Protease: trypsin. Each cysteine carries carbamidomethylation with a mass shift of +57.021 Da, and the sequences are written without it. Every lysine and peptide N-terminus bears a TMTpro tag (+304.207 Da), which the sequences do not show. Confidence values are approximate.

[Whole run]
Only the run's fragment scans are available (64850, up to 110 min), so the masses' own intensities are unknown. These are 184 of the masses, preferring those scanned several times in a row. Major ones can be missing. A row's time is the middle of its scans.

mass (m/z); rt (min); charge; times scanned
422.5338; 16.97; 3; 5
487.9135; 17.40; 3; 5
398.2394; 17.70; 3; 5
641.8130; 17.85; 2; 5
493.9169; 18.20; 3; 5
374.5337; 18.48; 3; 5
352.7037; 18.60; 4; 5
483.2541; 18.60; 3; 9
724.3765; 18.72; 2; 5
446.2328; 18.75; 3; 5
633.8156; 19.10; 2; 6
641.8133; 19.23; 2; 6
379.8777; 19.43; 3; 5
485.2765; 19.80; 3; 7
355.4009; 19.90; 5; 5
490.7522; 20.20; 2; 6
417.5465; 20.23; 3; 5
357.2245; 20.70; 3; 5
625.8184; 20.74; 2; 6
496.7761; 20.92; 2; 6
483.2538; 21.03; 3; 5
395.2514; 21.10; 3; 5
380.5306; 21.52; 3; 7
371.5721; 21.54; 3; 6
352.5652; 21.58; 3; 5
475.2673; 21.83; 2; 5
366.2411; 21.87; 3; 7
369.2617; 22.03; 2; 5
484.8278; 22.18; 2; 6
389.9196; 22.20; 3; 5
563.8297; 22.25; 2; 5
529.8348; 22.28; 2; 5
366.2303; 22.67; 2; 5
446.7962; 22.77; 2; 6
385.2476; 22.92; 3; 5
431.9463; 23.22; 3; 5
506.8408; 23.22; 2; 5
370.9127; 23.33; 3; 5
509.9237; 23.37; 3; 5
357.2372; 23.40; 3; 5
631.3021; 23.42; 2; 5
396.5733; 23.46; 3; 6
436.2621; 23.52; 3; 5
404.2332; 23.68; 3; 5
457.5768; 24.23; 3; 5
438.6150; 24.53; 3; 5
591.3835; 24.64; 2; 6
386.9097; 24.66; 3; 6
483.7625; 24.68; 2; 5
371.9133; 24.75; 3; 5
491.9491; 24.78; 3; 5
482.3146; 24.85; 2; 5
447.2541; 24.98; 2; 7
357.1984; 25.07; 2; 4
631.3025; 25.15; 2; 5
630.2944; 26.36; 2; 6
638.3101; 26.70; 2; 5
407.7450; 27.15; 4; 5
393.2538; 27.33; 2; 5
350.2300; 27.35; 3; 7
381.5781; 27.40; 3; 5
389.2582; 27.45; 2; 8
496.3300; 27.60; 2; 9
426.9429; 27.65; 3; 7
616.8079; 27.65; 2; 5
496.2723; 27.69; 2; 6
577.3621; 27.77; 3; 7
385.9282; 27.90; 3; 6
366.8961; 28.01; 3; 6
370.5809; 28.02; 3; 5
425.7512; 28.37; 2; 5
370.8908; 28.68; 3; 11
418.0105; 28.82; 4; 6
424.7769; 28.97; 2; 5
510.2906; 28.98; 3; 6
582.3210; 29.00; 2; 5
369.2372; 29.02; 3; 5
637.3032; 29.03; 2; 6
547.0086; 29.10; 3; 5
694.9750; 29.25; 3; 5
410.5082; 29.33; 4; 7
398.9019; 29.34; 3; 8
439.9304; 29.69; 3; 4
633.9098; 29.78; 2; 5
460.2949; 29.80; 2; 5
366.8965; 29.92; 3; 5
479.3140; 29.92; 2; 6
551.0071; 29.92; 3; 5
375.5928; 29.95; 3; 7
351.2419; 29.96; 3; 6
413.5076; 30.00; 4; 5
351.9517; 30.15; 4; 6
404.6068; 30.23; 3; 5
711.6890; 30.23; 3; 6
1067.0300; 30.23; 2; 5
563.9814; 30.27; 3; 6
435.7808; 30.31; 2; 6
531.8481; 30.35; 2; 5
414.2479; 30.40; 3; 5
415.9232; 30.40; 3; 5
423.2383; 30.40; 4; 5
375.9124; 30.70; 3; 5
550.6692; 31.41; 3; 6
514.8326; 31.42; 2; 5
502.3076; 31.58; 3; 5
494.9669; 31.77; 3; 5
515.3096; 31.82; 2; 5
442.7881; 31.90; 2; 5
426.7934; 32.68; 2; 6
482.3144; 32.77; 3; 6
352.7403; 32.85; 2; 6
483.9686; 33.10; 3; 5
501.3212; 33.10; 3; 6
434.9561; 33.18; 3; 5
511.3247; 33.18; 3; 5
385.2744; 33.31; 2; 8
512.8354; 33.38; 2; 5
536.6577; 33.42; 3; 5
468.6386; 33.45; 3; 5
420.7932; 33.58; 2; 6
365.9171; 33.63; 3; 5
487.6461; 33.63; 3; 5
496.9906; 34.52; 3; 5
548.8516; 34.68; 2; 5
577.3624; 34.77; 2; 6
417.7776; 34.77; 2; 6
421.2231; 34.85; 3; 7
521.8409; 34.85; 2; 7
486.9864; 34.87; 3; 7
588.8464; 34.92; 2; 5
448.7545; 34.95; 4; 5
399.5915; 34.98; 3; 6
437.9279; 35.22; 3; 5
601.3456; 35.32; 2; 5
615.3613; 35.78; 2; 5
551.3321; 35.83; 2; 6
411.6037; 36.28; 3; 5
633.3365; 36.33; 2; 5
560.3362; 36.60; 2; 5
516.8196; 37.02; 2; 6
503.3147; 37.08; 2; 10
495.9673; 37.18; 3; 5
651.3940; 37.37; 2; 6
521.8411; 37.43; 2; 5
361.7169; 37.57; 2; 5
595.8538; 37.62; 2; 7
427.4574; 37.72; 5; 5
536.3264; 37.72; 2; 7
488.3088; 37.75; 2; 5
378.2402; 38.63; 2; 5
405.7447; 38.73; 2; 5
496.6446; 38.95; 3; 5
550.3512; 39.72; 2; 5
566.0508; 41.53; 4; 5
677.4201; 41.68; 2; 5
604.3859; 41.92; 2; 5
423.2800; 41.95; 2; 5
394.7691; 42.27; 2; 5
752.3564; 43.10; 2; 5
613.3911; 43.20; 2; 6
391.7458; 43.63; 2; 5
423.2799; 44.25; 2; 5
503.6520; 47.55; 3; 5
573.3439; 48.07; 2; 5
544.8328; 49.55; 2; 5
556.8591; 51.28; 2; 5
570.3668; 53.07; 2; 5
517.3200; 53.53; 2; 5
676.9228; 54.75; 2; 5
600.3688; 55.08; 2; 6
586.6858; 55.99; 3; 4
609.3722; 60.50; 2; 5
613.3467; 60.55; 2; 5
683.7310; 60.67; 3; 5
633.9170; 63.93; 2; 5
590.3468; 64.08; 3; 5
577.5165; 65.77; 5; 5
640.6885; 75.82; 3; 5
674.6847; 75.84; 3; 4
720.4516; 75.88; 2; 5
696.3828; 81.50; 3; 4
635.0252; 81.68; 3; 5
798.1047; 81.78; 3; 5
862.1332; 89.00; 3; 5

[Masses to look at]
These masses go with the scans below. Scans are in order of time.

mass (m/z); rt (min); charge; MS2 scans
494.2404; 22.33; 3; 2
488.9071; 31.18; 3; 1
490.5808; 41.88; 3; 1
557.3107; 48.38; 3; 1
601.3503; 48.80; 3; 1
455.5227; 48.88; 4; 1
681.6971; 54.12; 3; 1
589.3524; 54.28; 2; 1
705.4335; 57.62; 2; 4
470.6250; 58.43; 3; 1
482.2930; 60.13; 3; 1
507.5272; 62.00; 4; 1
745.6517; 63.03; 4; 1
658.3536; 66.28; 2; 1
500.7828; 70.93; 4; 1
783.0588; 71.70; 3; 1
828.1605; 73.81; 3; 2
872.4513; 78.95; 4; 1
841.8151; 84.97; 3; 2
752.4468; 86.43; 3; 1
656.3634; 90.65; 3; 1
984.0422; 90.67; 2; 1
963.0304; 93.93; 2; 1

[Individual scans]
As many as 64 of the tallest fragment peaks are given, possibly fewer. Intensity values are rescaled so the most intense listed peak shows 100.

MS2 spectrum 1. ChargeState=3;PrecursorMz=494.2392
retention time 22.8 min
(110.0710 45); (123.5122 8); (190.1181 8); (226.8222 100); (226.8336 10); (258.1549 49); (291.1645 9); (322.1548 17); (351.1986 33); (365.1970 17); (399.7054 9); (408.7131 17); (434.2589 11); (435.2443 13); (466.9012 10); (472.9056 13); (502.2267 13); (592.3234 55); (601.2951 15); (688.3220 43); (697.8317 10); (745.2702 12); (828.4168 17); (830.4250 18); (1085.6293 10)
Interpreted peaks:
  322.15 y2
  434.26 b1
  592.32 b3
  365.20 b4(2+)
  408.71 b5(2+)
  258.15 y2-CH4SO
  502.23 y4-CH4SO
  601.30 y5-CH4SO
  399.71 b5-H2O(2+)
  472.91 prec-CH4SO(3+)
  110.07 H immonium
Top hit: ETGHSVEDM[Oxidation]R 0.98

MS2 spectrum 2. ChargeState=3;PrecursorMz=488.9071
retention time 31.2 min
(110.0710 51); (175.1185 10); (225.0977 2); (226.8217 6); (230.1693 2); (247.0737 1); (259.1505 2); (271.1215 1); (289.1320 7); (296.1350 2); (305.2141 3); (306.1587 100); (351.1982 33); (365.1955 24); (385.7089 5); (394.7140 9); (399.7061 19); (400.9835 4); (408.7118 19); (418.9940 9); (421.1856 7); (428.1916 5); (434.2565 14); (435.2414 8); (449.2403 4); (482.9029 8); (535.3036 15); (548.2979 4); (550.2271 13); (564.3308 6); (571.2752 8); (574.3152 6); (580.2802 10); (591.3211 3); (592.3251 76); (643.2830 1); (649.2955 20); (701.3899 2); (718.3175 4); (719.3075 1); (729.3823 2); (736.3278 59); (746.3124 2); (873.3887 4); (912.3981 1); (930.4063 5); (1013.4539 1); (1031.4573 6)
Against scan 1, this peptide measures about 16.00 Da lighter. The peaks in common include scan 1's b1, b3, b4(2+) and b5(2+). Shifted by that mass: scan 1's y2 to 306.16.
Interpreted peaks:
  175.12 y1
  306.16 y2
  421.19 y3
  550.23 y4
  649.30 y5
  736.33 y6
  873.39 y7
  930.41 y8
  1031.46 y9
  434.26 b1
  535.30 b2
  592.33 b3
  729.38 b4
  365.20 b4(2+)
  408.71 b5(2+)
  580.28 b8(2+)
  289.13 y2-NH3
  718.32 y6-H2O
  719.31 y6-NH3
  428.19 y7-H2O(2+)
  912.40 y8-H2O
  1013.45 y9-H2O
  574.32 b3-H2O
  399.71 b5-H2O(2+)
  449.24 b6-H2O(2+)
  571.28 b8-H2O(2+)
  564.33 a3
  701.39 a4
  482.90 prec-H2O(3+)
  225.10 int HS
  247.07 int DM
  296.14 int TGH
  110.07 H immonium
  305.21 whole tag
Top hit: ETGHSVEDMR 0.99

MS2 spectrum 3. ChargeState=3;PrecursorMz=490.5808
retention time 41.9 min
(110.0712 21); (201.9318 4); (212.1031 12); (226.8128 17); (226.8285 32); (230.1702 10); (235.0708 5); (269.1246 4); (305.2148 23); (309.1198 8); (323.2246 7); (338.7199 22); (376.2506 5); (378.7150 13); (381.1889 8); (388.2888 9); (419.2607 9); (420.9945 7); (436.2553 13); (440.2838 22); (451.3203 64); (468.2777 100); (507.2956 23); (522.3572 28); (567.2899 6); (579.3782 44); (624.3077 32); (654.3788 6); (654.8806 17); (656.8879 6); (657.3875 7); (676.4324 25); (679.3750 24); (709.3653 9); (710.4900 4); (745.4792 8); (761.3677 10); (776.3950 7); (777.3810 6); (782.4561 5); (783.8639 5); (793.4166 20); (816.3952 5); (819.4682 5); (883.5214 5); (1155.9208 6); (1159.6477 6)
Interpreted peaks:
  567.29 y5
  624.31 y6
  761.37 y7
  381.19 y7(2+)
  436.26 b1
  507.30 b2
  709.37 b3
  110.07 H immonium
  305.21 whole tag
Top hit: MAW[Oxidation]HGAGTYR 0.60; alternatively M[Oxidation]AWHGAGTYR 0.35

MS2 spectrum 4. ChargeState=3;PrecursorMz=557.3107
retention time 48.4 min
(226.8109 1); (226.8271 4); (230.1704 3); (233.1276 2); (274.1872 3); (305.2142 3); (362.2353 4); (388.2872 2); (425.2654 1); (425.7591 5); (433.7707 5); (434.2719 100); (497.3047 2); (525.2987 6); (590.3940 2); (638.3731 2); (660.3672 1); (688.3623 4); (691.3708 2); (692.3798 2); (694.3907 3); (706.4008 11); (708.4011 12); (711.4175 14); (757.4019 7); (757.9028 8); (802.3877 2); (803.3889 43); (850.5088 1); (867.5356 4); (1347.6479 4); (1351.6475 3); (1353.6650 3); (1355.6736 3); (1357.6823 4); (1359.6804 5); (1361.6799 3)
Interpreted peaks:
  867.54 y4
  434.27 y4(2+)
  362.24 b1
  525.30 b2
  688.36 b3
  803.39 b4
  590.39 y2-NH3
  850.51 y4-NH3
  425.76 y4-NH3(2+)
  497.30 a2
  660.37 a3
  305.21 whole tag
Top hit: GYYDPYKR 0.99

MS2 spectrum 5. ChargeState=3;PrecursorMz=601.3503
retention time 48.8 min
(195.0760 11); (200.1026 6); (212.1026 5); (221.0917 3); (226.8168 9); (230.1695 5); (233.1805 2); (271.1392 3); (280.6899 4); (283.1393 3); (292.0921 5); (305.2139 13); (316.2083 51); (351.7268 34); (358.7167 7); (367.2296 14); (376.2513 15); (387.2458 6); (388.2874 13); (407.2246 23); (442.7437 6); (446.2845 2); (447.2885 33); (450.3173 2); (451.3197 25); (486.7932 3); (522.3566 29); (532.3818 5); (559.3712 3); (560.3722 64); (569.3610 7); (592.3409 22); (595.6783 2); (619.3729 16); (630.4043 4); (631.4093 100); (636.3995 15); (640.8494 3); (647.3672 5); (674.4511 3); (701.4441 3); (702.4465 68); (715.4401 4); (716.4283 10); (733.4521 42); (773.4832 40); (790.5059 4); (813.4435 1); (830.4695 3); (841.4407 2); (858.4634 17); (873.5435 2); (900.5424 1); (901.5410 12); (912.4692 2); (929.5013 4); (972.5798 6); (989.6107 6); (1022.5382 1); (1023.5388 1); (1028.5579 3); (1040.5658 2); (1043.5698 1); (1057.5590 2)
Interpreted peaks: no assignments
Top hit: unknown

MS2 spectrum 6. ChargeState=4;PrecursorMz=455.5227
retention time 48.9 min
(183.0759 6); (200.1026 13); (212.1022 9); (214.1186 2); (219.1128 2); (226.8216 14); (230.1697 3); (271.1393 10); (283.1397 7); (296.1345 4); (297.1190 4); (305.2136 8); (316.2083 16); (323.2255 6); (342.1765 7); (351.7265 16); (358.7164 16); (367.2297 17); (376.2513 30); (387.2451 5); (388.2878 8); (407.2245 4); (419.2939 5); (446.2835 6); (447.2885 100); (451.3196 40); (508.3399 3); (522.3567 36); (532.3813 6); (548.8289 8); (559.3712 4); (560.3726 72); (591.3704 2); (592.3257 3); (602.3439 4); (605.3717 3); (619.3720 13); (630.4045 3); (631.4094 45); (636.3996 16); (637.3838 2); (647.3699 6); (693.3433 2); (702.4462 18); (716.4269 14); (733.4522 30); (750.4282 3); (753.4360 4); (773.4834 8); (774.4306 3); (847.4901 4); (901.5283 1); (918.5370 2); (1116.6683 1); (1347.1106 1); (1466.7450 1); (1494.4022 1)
Interpreted peaks:
  451.32 y1
  522.36 y2
  636.40 y3
  733.45 y4
  367.23 y4(2+)
  847.49 y5
  918.54 y6
  376.25 b1
  447.29 b2
  560.37 b3
  631.41 b4
  702.45 b5
  773.48 b6
  619.37 y3-NH3
  716.43 y4-NH3
  358.72 y4-NH3(2+)
  419.29 a2
  532.38 a3
  200.10 int AQ
  212.10 int NP
  214.12 int AAA
  271.14 int AAQ
  283.14 int ANP
  342.18 int AAAQ
  305.21 whole tag
Top hit: AAIAAAQANPNAK 0.99

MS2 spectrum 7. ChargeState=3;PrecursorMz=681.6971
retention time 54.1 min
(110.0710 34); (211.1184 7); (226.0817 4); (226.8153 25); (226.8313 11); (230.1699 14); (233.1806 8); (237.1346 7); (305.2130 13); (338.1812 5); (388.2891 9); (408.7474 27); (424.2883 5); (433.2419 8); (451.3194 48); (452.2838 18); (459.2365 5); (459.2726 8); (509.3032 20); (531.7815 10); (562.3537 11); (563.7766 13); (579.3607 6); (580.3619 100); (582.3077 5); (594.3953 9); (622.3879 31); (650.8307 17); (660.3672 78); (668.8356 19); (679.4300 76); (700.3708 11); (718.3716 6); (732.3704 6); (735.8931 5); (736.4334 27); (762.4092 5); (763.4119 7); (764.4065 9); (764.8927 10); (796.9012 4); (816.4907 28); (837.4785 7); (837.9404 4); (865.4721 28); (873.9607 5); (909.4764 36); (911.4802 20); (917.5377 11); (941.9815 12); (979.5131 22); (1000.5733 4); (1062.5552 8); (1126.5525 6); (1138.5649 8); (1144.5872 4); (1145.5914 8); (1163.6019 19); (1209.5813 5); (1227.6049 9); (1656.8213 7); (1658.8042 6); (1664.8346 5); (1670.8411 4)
Interpreted peaks:
  451.32 y1
  580.36 y2
  679.43 y3
  816.49 y4
  408.75 y4(2+)
  917.54 y5
  459.27 y5(2+)
  452.28 b1
  509.30 b2
  622.39 b3
  736.43 b4
  865.47 b5
  979.51 b6
  1126.55 b7
  1227.60 b8
  732.37 b10(2+)
  562.35 y2-H2O
  1000.57 y6-CH4SO
  1062.56 b7-CH4SO
  1163.60 b8-CH4SO
  1209.58 b8-H2O
  424.29 a1
  594.40 a3
  837.48 a5
  660.37 prec-CH4SO(3+)
  237.13 int HV
  338.18 int THV
  110.07 H immonium
  305.21 whole tag
Top hit: FGINENM[Oxidation]THVEK 0.99

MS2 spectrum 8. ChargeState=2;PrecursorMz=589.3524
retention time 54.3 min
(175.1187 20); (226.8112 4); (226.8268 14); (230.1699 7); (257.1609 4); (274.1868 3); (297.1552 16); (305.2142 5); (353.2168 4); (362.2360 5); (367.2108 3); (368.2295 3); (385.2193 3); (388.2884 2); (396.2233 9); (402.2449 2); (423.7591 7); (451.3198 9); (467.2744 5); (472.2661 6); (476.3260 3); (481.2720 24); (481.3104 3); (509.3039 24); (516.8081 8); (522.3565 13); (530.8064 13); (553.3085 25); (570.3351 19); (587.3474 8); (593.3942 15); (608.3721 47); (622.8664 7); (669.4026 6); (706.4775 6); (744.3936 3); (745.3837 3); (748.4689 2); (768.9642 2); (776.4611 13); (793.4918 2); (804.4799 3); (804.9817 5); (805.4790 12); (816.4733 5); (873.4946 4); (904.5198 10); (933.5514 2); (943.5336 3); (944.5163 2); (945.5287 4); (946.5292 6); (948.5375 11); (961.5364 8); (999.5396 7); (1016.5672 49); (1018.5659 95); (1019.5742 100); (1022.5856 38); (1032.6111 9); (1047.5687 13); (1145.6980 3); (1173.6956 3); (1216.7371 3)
Interpreted peaks:
  175.12 y1
  274.19 y2
  402.24 y3
  570.34 y5
  669.40 y6
  816.47 y7
  362.24 b1
  509.30 b2
  608.37 b3
  776.46 b5
  904.52 b6
  257.16 y2-NH3
  385.22 y3-NH3
  553.31 y5-NH3
  481.31 a2
  748.47 a5
  297.16 int PAQ
  396.22 int VPAQ
  305.21 whole tag
Top hit: GFVPAQVR 0.99

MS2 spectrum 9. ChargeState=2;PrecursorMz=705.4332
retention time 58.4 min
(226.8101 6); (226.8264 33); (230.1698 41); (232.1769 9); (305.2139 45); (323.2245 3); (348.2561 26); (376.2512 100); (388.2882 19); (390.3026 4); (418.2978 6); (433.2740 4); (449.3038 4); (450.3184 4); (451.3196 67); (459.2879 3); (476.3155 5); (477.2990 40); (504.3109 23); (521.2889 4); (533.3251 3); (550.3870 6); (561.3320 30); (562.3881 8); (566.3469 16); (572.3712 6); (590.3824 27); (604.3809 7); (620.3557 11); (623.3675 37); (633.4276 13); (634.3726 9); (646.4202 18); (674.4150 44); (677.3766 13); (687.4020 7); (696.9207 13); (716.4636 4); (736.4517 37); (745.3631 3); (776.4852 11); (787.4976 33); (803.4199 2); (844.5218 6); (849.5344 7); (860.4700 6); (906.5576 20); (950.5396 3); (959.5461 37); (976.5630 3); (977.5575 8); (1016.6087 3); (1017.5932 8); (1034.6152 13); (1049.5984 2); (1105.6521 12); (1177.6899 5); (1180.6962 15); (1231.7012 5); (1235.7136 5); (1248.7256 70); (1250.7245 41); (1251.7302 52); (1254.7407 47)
Interpreted peaks:
  451.32 y1
  566.35 y2
  623.37 y3
  736.45 y4
  849.53 y5
  906.56 y6
  1034.62 y7
  376.25 b1
  504.31 b2
  561.33 b3
  674.42 b4
  787.50 b5
  844.52 b6
  959.55 b7
  1016.61 y7-H2O
  1017.59 y7-NH3
  348.26 a1
  476.32 a2
  646.42 a4
  696.92 prec-NH3(2+)
  305.21 whole tag
Top hit: AQGILGDK 0.99

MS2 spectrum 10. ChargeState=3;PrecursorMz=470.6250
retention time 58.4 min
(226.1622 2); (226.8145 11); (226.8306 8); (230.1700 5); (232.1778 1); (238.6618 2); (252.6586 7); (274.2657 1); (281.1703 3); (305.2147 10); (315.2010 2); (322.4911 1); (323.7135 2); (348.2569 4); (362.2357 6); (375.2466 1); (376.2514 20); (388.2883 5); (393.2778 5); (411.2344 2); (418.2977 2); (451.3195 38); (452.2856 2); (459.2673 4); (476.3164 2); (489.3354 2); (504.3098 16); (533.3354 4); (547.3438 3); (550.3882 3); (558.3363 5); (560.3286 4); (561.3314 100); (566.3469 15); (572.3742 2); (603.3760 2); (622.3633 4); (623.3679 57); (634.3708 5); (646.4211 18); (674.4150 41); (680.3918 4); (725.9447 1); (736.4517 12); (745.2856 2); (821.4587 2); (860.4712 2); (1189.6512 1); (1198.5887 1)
Same neutral mass as scan 9, at another charge and at about the same time. Shared peaks include scan 9's b1, b2, b3, b4, y1, y2, y3 and y4.
Interpreted peaks:
  451.32 y1
  226.16 y1(2+)
  566.35 y2
  623.37 y3
  736.45 y4
  376.25 b1
  504.31 b2
  561.33 b3
  674.42 b4
  348.26 a1
  476.32 a2
  533.34 a3
  646.42 a4
  305.21 whole tag
Top hit: AQGILGDK 0.99

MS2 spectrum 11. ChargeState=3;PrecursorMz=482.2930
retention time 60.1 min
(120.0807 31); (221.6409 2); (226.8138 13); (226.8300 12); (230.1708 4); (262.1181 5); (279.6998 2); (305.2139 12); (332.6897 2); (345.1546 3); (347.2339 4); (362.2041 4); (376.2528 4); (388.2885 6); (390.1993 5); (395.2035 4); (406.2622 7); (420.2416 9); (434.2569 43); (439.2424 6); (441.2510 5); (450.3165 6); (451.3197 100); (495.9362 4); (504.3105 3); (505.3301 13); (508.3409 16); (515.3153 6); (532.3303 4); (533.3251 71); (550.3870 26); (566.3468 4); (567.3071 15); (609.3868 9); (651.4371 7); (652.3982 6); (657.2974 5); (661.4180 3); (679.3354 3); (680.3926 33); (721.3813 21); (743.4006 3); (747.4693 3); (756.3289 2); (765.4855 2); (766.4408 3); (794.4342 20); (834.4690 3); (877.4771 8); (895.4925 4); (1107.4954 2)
Interpreted peaks:
  451.32 y1
  550.39 y2
  651.44 y3
  765.49 y4
  434.26 b1
  533.33 b2
  680.39 b3
  794.43 b4
  895.49 b5
  747.47 y4-H2O
  515.32 b2-H2O
  877.48 b5-H2O
  406.26 a1
  505.33 a2
  652.40 a3
  766.44 a4
  262.12 int FN
  120.08 F immonium
  305.21 whole tag
Top hit: EVFNTVK 0.99

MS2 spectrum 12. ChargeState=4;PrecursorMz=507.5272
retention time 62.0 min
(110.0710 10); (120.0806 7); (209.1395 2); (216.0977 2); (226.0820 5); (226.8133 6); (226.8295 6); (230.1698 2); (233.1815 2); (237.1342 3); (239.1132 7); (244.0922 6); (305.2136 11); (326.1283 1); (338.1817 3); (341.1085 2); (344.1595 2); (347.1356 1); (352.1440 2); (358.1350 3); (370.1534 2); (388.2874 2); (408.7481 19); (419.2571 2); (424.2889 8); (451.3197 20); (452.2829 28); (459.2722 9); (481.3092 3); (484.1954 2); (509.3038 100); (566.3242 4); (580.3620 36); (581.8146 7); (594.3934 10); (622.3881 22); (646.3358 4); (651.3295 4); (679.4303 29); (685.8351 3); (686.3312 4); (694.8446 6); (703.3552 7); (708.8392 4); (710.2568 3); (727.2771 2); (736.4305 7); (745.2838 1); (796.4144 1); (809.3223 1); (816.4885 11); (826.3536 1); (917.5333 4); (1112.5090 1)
Compared with scan 7, the neutral mass is about 15.99 Da lighter. Recurring here: scan 7's b4, y1, y2, y3, y4, y4(2+), y5 and y5(2+).
Interpreted peaks:
  451.32 y1
  580.36 y2
  679.43 y3
  816.49 y4
  408.75 y4(2+)
  917.53 y5
  459.27 y5(2+)
  581.81 y7(2+)
  646.34 y8(2+)
  703.36 y9(2+)
  452.28 b1
  509.30 b2
  622.39 b3
  736.43 b4
  694.84 y9-NH3(2+)
  424.29 a1
  481.31 a2
  594.39 a3
  209.14 int HV-CO
  216.10 int NE-CO
  226.08 int NE-H2O
  237.13 int HV
  239.11 int TH
  244.09 int NE
  338.18 int THV
  347.14 int NMT
  352.14 int MTH-H2O
  358.14 int NEN
  370.15 int MTH
  484.20 int NMTH
  110.07 H immonium
  120.08 F immonium
  305.21 whole tag
Top hit: FGINENMTHVEK 0.99

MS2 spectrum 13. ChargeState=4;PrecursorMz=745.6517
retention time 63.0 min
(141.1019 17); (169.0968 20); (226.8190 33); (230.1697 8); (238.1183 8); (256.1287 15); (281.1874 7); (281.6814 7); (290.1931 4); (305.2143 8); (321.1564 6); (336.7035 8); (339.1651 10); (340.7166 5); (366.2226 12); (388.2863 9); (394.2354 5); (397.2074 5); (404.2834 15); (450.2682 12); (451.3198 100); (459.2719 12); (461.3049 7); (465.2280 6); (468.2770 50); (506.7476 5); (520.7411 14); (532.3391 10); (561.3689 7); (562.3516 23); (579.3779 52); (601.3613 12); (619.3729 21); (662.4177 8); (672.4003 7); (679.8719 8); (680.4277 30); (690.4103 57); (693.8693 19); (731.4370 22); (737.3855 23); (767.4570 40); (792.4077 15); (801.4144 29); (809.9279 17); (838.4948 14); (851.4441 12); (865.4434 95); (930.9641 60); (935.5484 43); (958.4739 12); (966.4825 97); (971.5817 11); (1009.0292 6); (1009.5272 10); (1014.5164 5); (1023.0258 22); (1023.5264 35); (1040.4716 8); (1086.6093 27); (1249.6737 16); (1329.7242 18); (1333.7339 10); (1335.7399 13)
Interpreted peaks:
  451.32 y1
  579.38 y2
  290.19 y2(2+)
  680.43 y3
  340.72 y3(2+)
  767.46 y4
  838.49 y5
  935.55 y6
  468.28 y6(2+)
  404.28 b1
  461.30 b2
  532.34 b3
  619.37 b4
  690.41 b5
  971.58 b8
  1086.61 b9
  1249.67 b10
  693.87 b11(2+)
  737.39 b12(2+)
  801.41 b13(2+)
  865.44 b14(2+)
  930.96 b15(2+)
  966.48 b16(2+)
  1023.03 b17(2+)
  561.37 y2-H2O
  562.35 y2-NH3
  281.68 y2-NH3(2+)
  662.42 y3-H2O
  459.27 y6-H2O(2+)
  601.36 b4-H2O
  672.40 b5-H2O
  792.41 b13-H2O(2+)
  1014.52 b17-NH3(2+)
  141.10 int AP-CO
  169.10 int AP
  238.12 int SAP-H2O
  256.13 int SAP
  397.21 int PAID
  305.21 whole tag
  1023.53 b17(2+) 13C
Top hit: VGASAPAIDYHSQQMALPASTQK 0.99

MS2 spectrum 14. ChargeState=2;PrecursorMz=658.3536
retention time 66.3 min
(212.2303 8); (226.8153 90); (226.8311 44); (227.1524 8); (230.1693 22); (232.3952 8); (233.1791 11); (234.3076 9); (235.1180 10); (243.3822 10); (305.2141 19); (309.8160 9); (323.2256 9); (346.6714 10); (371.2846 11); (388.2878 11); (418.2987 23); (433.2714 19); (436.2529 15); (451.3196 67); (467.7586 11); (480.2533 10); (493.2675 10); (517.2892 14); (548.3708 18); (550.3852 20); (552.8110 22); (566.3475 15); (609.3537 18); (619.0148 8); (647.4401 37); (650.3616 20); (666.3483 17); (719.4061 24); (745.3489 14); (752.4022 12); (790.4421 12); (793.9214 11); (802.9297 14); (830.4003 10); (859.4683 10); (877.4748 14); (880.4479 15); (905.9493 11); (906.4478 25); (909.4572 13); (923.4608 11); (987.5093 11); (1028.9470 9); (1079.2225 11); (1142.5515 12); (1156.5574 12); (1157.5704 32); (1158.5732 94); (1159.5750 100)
Interpreted peaks:
  480.25 y4
  650.36 y6
  880.45 y8
  436.25 b1
  666.35 b3
  305.21 whole tag
Top hit: MTELGSAFR 0.90

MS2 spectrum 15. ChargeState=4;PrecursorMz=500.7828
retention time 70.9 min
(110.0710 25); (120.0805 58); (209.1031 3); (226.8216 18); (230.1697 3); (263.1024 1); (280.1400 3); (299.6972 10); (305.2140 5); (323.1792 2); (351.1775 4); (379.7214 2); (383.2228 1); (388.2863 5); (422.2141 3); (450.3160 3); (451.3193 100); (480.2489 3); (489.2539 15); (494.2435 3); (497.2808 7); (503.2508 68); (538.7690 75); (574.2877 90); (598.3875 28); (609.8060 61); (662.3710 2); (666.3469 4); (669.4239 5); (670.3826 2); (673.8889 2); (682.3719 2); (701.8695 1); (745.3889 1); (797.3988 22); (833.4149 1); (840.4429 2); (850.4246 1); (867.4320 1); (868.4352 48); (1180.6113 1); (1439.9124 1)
Interpreted peaks:
  451.32 y1
  598.39 y2
  299.70 y2(2+)
  669.42 y3
  682.37 b3
  797.40 b4
  868.44 b5
  503.25 b6(2+)
  538.77 b7(2+)
  574.29 b8(2+)
  609.81 b9(2+)
  666.35 b10(2+)
  701.87 b11(2+)
  850.42 b5-H2O
  494.24 b6-H2O(2+)
  840.44 a5
  209.10 int AH
  263.10 int FD
  280.14 int AHA
  351.18 int AHAA
  110.07 H immonium
  120.08 F immonium
  305.21 whole tag
Top hit: TEFDAHAAALAFK 0.99

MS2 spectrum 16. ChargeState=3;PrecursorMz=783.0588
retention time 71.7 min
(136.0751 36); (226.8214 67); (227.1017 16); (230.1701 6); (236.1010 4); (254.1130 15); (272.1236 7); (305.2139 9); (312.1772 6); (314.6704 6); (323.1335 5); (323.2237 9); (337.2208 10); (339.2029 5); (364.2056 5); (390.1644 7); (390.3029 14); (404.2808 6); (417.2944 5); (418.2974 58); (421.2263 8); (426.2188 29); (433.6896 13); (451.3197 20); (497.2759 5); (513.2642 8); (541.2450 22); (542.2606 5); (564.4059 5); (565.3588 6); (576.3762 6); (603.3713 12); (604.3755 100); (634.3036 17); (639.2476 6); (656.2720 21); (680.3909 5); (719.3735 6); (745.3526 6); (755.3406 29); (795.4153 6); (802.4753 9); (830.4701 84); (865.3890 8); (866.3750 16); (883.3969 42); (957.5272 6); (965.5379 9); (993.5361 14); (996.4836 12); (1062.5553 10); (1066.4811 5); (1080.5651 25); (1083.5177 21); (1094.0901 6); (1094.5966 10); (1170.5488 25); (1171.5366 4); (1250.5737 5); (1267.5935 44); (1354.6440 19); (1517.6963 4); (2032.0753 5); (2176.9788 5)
Interpreted peaks:
  312.18 y2
  426.22 y3
  541.25 y4
  656.27 y5
  755.34 y6
  883.40 y7
  996.48 y8
  1083.52 y9
  542.26 y9(2+)
  1170.55 y10
  1267.59 y11
  634.30 y11(2+)
  1517.70 y13
  418.30 b1
  604.38 b2
  830.47 b4
  993.54 b5
  1080.57 b6
  639.25 y5-NH3
  865.39 y7-H2O
  866.38 y7-NH3
  433.69 y7-NH3(2+)
  1066.48 y9-NH3
  1250.57 y11-NH3
  1062.56 b6-H2O
  390.30 a1
  576.38 a2
  802.48 a4
  965.54 a5
  227.10 int PE
  254.11 int SPS-H2O
  272.12 int SPS
  390.16 int PEY
  513.26 int PSSLQ
  136.08 Y immonium
  305.21 whole tag
Top hit: IWPEYSPSSLQVDDNHR 0.99

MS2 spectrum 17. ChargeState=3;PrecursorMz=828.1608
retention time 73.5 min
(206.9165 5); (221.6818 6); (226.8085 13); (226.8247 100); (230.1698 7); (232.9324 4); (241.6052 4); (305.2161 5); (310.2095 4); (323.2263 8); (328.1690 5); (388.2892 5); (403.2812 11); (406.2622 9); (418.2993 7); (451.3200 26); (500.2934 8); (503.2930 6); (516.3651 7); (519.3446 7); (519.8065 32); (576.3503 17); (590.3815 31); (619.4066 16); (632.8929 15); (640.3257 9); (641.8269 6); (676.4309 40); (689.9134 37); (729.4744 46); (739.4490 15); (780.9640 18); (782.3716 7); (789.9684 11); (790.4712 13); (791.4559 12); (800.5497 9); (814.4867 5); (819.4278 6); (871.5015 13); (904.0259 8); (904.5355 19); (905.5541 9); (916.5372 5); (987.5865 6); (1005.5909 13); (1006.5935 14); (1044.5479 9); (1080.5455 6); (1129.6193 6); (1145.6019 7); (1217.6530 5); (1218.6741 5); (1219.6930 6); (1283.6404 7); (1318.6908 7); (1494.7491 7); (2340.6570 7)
Interpreted peaks:
  451.32 y1
  619.41 y3
  310.21 y3(2+)
  676.43 y4
  791.46 y5
  904.54 y6
  1005.59 y7
  503.29 y7(2+)
  519.81 b4(2+)
  576.35 b5(2+)
  632.89 b6(2+)
  689.91 b7(2+)
  739.45 b8(2+)
  789.97 b9(2+)
  904.03 b11(2+)
  987.59 y7-H2O
  780.96 b9-H2O(2+)
  305.22 whole tag
  790.47 b9(2+) 13C
  1006.59 y7 13C
Top hit: KEGDLLNVTLDGPAK 0.99

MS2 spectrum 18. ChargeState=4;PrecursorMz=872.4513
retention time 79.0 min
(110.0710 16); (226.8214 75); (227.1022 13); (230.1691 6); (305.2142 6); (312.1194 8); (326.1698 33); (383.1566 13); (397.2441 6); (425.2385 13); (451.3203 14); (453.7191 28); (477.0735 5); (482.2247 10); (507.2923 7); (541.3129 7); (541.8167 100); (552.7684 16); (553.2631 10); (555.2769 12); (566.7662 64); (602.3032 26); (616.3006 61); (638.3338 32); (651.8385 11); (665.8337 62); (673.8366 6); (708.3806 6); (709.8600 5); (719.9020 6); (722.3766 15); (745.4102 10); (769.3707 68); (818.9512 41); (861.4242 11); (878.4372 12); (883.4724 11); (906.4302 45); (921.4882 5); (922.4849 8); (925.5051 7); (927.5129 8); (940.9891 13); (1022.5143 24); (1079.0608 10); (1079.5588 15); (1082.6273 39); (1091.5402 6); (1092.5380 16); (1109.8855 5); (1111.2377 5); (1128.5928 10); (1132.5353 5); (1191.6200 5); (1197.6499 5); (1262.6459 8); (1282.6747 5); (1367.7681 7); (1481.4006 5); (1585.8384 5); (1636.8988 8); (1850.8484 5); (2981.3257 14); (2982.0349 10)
Interpreted peaks:
  1082.63 y6
  541.82 y6(2+)
  1197.65 y7
  1367.77 y9
  719.90 y10(2+)
  1636.90 y12
  818.95 y12(2+)
  883.47 y13(2+)
  940.99 y14(2+)
  1022.51 y15(2+)
  1079.06 y16(2+)
  1128.59 y17(2+)
  507.29 b2
  638.33 b3
  769.37 b4
  906.43 b5
  453.72 b5(2+)
  1132.54 b7
  566.77 b7(2+)
  616.30 b8(2+)
  665.83 b9(2+)
  722.38 b10(2+)
  861.42 b12(2+)
  878.44 a5
  227.10 int PE
  326.17 int PEV
  425.24 int PEVV
  555.28 int PTAGLD
  110.07 H immonium
  305.21 whole tag
  1079.56 y16(2+) 13C
Top hit: AMMMHPEVVLYDEPTAGLDPYNTKR 0.99

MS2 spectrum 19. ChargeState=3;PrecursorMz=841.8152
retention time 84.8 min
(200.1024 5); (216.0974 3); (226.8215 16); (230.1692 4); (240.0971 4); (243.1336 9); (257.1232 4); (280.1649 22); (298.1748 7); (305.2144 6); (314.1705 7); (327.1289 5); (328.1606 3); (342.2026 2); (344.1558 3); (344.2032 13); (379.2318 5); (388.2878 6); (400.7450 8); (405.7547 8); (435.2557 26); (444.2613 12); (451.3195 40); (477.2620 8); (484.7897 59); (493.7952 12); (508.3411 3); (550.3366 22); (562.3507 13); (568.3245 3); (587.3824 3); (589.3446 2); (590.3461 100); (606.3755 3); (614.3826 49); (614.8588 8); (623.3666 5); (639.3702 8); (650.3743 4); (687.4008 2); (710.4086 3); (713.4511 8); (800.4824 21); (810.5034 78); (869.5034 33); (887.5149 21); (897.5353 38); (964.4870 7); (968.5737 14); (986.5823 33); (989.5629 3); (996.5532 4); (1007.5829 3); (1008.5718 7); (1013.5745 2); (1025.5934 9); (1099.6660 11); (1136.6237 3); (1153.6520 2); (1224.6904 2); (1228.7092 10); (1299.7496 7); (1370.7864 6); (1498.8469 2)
Interpreted peaks:
  451.32 y1
  614.38 y2
  713.45 y3
  810.50 y4
  405.75 y4(2+)
  897.54 y5
  1025.59 y6
  1153.65 y7
  1224.69 y8
  477.26 b2
  590.35 b3
  687.40 b4
  800.48 b5
  887.51 b6
  986.58 b7
  1099.67 b8
  1228.71 b9
  1299.75 b10
  1370.79 b11
  1498.85 b12
  1007.58 y6-H2O
  1008.57 y6-NH3
  1136.62 y7-NH3
  568.32 y7-H2O(2+)
  869.50 b6-H2O
  968.57 b7-H2O
  562.35 a3
  200.10 int AQ
  216.10 int QS
  243.13 int IE
  257.12 int QQ
  280.16 int PLS-H2O
  298.17 int PLS
  314.17 int IEA
  328.16 int AQQ
  342.20 int VIE
  344.16 int QQS
  639.37 int PLSVIE
  305.21 whole tag
Top hit: DGIPLSVIEAAQQSPVYK 0.99

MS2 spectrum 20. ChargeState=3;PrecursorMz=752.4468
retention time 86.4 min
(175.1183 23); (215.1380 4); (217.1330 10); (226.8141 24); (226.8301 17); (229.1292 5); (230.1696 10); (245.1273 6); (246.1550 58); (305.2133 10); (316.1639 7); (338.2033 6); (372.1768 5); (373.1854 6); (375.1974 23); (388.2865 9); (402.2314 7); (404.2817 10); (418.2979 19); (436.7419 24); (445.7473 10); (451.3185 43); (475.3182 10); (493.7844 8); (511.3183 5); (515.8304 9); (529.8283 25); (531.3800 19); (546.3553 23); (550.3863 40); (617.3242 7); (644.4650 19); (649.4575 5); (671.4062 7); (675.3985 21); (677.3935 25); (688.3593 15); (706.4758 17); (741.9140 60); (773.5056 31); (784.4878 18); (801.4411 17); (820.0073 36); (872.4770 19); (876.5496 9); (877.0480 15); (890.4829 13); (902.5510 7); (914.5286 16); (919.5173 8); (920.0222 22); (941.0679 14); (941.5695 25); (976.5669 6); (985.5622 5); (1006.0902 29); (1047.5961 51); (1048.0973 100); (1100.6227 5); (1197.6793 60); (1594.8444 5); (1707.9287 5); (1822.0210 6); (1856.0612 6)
Interpreted peaks:
  175.12 y1
  246.16 y2
  375.20 y3
  617.32 y5
  688.36 y6
  801.44 y7
  914.53 y8
  1100.62 y10
  1197.68 y11
  677.39 y12(2+)
  741.91 y13(2+)
  919.52 y16(2+)
  418.30 b1
  531.38 b2
  644.47 b3
  773.51 b4
  902.55 b5
  529.83 b6(2+)
  671.41 b9(2+)
  784.49 b11(2+)
  820.01 b12(2+)
  876.55 b13(2+)
  941.07 b14(2+)
  229.13 y2-NH3
  1594.84 y14-NH3
  1707.93 y15-NH3
  372.18 int LEE
  305.21 whole tag
  877.05 b13(2+) 13C
  941.57 b14(2+) 13C
Top hit: LLLEERPSVILAIEEAR 0.99

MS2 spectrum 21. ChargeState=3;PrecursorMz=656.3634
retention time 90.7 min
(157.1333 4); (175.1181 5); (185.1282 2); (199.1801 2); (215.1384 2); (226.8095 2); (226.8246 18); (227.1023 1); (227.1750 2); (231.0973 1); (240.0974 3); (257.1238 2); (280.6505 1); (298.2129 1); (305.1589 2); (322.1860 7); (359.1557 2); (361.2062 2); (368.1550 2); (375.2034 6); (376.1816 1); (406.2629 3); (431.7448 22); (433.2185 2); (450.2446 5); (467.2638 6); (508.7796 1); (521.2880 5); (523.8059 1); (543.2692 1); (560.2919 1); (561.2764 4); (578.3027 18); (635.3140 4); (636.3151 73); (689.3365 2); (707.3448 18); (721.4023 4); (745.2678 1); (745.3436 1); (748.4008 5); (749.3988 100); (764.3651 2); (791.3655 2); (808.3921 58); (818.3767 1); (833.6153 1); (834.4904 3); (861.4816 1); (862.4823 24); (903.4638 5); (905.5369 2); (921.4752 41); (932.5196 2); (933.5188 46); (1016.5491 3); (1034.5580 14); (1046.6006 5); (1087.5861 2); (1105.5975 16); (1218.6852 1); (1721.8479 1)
Interpreted peaks:
  175.12 y1
  322.19 y2
  450.24 y3
  578.30 y4
  707.34 y5
  808.39 y6
  921.48 y7
  1034.56 y8
  1105.60 y9
  1218.69 y10
  406.26 b1
  521.29 b2
  636.32 b3
  749.40 b4
  862.48 b5
  933.52 b6
  1046.60 b7
  305.16 y2-NH3
  433.22 y3-NH3
  560.29 y4-H2O
  561.28 y4-NH3
  689.34 y5-H2O
  791.37 y6-NH3
  903.46 y7-H2O
  1016.55 y8-H2O
  508.78 y8-H2O(2+)
  1087.59 y9-H2O
  721.40 a4
  834.49 a5
  157.13 int LA-CO
  185.13 int LA
  199.18 int IL-CO
  215.14 int LT
  227.18 int IL
  231.10 int TE
  257.12 int QQ
  298.21 int ILA
  359.16 int TEQ
Top hit: TDDILAILTEQQFR 0.99

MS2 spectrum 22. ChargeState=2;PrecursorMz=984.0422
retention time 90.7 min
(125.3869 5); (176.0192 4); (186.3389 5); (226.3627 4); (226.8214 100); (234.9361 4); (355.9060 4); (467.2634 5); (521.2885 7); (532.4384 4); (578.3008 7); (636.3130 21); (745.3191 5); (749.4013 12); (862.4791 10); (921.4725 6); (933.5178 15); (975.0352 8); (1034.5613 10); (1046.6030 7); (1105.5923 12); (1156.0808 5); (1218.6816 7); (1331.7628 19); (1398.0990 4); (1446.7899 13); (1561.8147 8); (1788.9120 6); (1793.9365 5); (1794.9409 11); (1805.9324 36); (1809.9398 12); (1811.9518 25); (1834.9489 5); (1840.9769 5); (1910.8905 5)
The same neutral mass as scan 21, in a different charge state and at about the same time. Recurring here: that scan's b5, b6, b7, y4, y7, y8, y9 and y10.
Interpreted peaks:
  578.30 y4
  921.47 y7
  1034.56 y8
  1105.59 y9
  1218.68 y10
  1331.76 y11
  1446.79 y12
  1561.81 y13
  521.29 b2
  636.31 b3
  749.40 b4
  862.48 b5
  933.52 b6
  1046.60 b7
  975.04 prec-H2O(2+)
Top hit: TDDILAILTEQQFR 0.99

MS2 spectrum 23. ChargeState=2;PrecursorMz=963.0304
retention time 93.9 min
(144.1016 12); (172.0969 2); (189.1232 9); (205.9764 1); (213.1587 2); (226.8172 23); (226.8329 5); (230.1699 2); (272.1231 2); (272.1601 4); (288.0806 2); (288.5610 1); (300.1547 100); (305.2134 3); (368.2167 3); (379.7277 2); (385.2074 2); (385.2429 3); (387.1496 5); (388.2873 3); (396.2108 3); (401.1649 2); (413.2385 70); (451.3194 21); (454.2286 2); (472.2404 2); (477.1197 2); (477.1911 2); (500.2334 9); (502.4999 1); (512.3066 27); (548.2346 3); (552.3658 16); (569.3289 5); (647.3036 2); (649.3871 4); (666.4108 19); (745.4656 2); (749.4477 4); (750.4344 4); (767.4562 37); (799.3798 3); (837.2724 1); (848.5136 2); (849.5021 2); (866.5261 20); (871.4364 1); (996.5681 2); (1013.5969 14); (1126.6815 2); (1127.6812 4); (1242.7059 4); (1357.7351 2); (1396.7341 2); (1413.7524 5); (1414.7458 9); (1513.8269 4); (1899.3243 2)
Interpreted peaks: no assignments
Top hit: no reliable match

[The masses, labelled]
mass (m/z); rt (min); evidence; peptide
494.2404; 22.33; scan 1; ETGHSVEDM[Oxidation]R
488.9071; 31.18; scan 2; ETGHSVEDMR
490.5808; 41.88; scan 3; MAW[Oxidation]HGAGTYR (site uncertain)
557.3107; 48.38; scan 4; GYYDPYKR
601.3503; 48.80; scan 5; unknown
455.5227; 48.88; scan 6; AAIAAAQANPNAK
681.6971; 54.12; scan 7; FGINENM[Oxidation]THVEK
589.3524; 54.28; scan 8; GFVPAQVR
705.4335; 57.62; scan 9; AQGILGDK
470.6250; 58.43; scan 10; AQGILGDK
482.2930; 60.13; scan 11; EVFNTVK
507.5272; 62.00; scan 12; FGINENMTHVEK
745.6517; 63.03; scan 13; VGASAPAIDYHSQQMALPASTQK
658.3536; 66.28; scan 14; MTELGSAFR
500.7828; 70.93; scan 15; TEFDAHAAALAFK
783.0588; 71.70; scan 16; IWPEYSPSSLQVDDNHR
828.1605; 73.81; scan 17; KEGDLLNVTLDGPAK
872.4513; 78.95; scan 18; AMMMHPEVVLYDEPTAGLDPYNTKR
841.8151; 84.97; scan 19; DGIPLSVIEAAQQSPVYK
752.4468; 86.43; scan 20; LLLEERPSVILAIEEAR
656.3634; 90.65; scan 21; TDDILAILTEQQFR
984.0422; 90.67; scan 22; TDDILAILTEQQFR
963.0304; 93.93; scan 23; unknown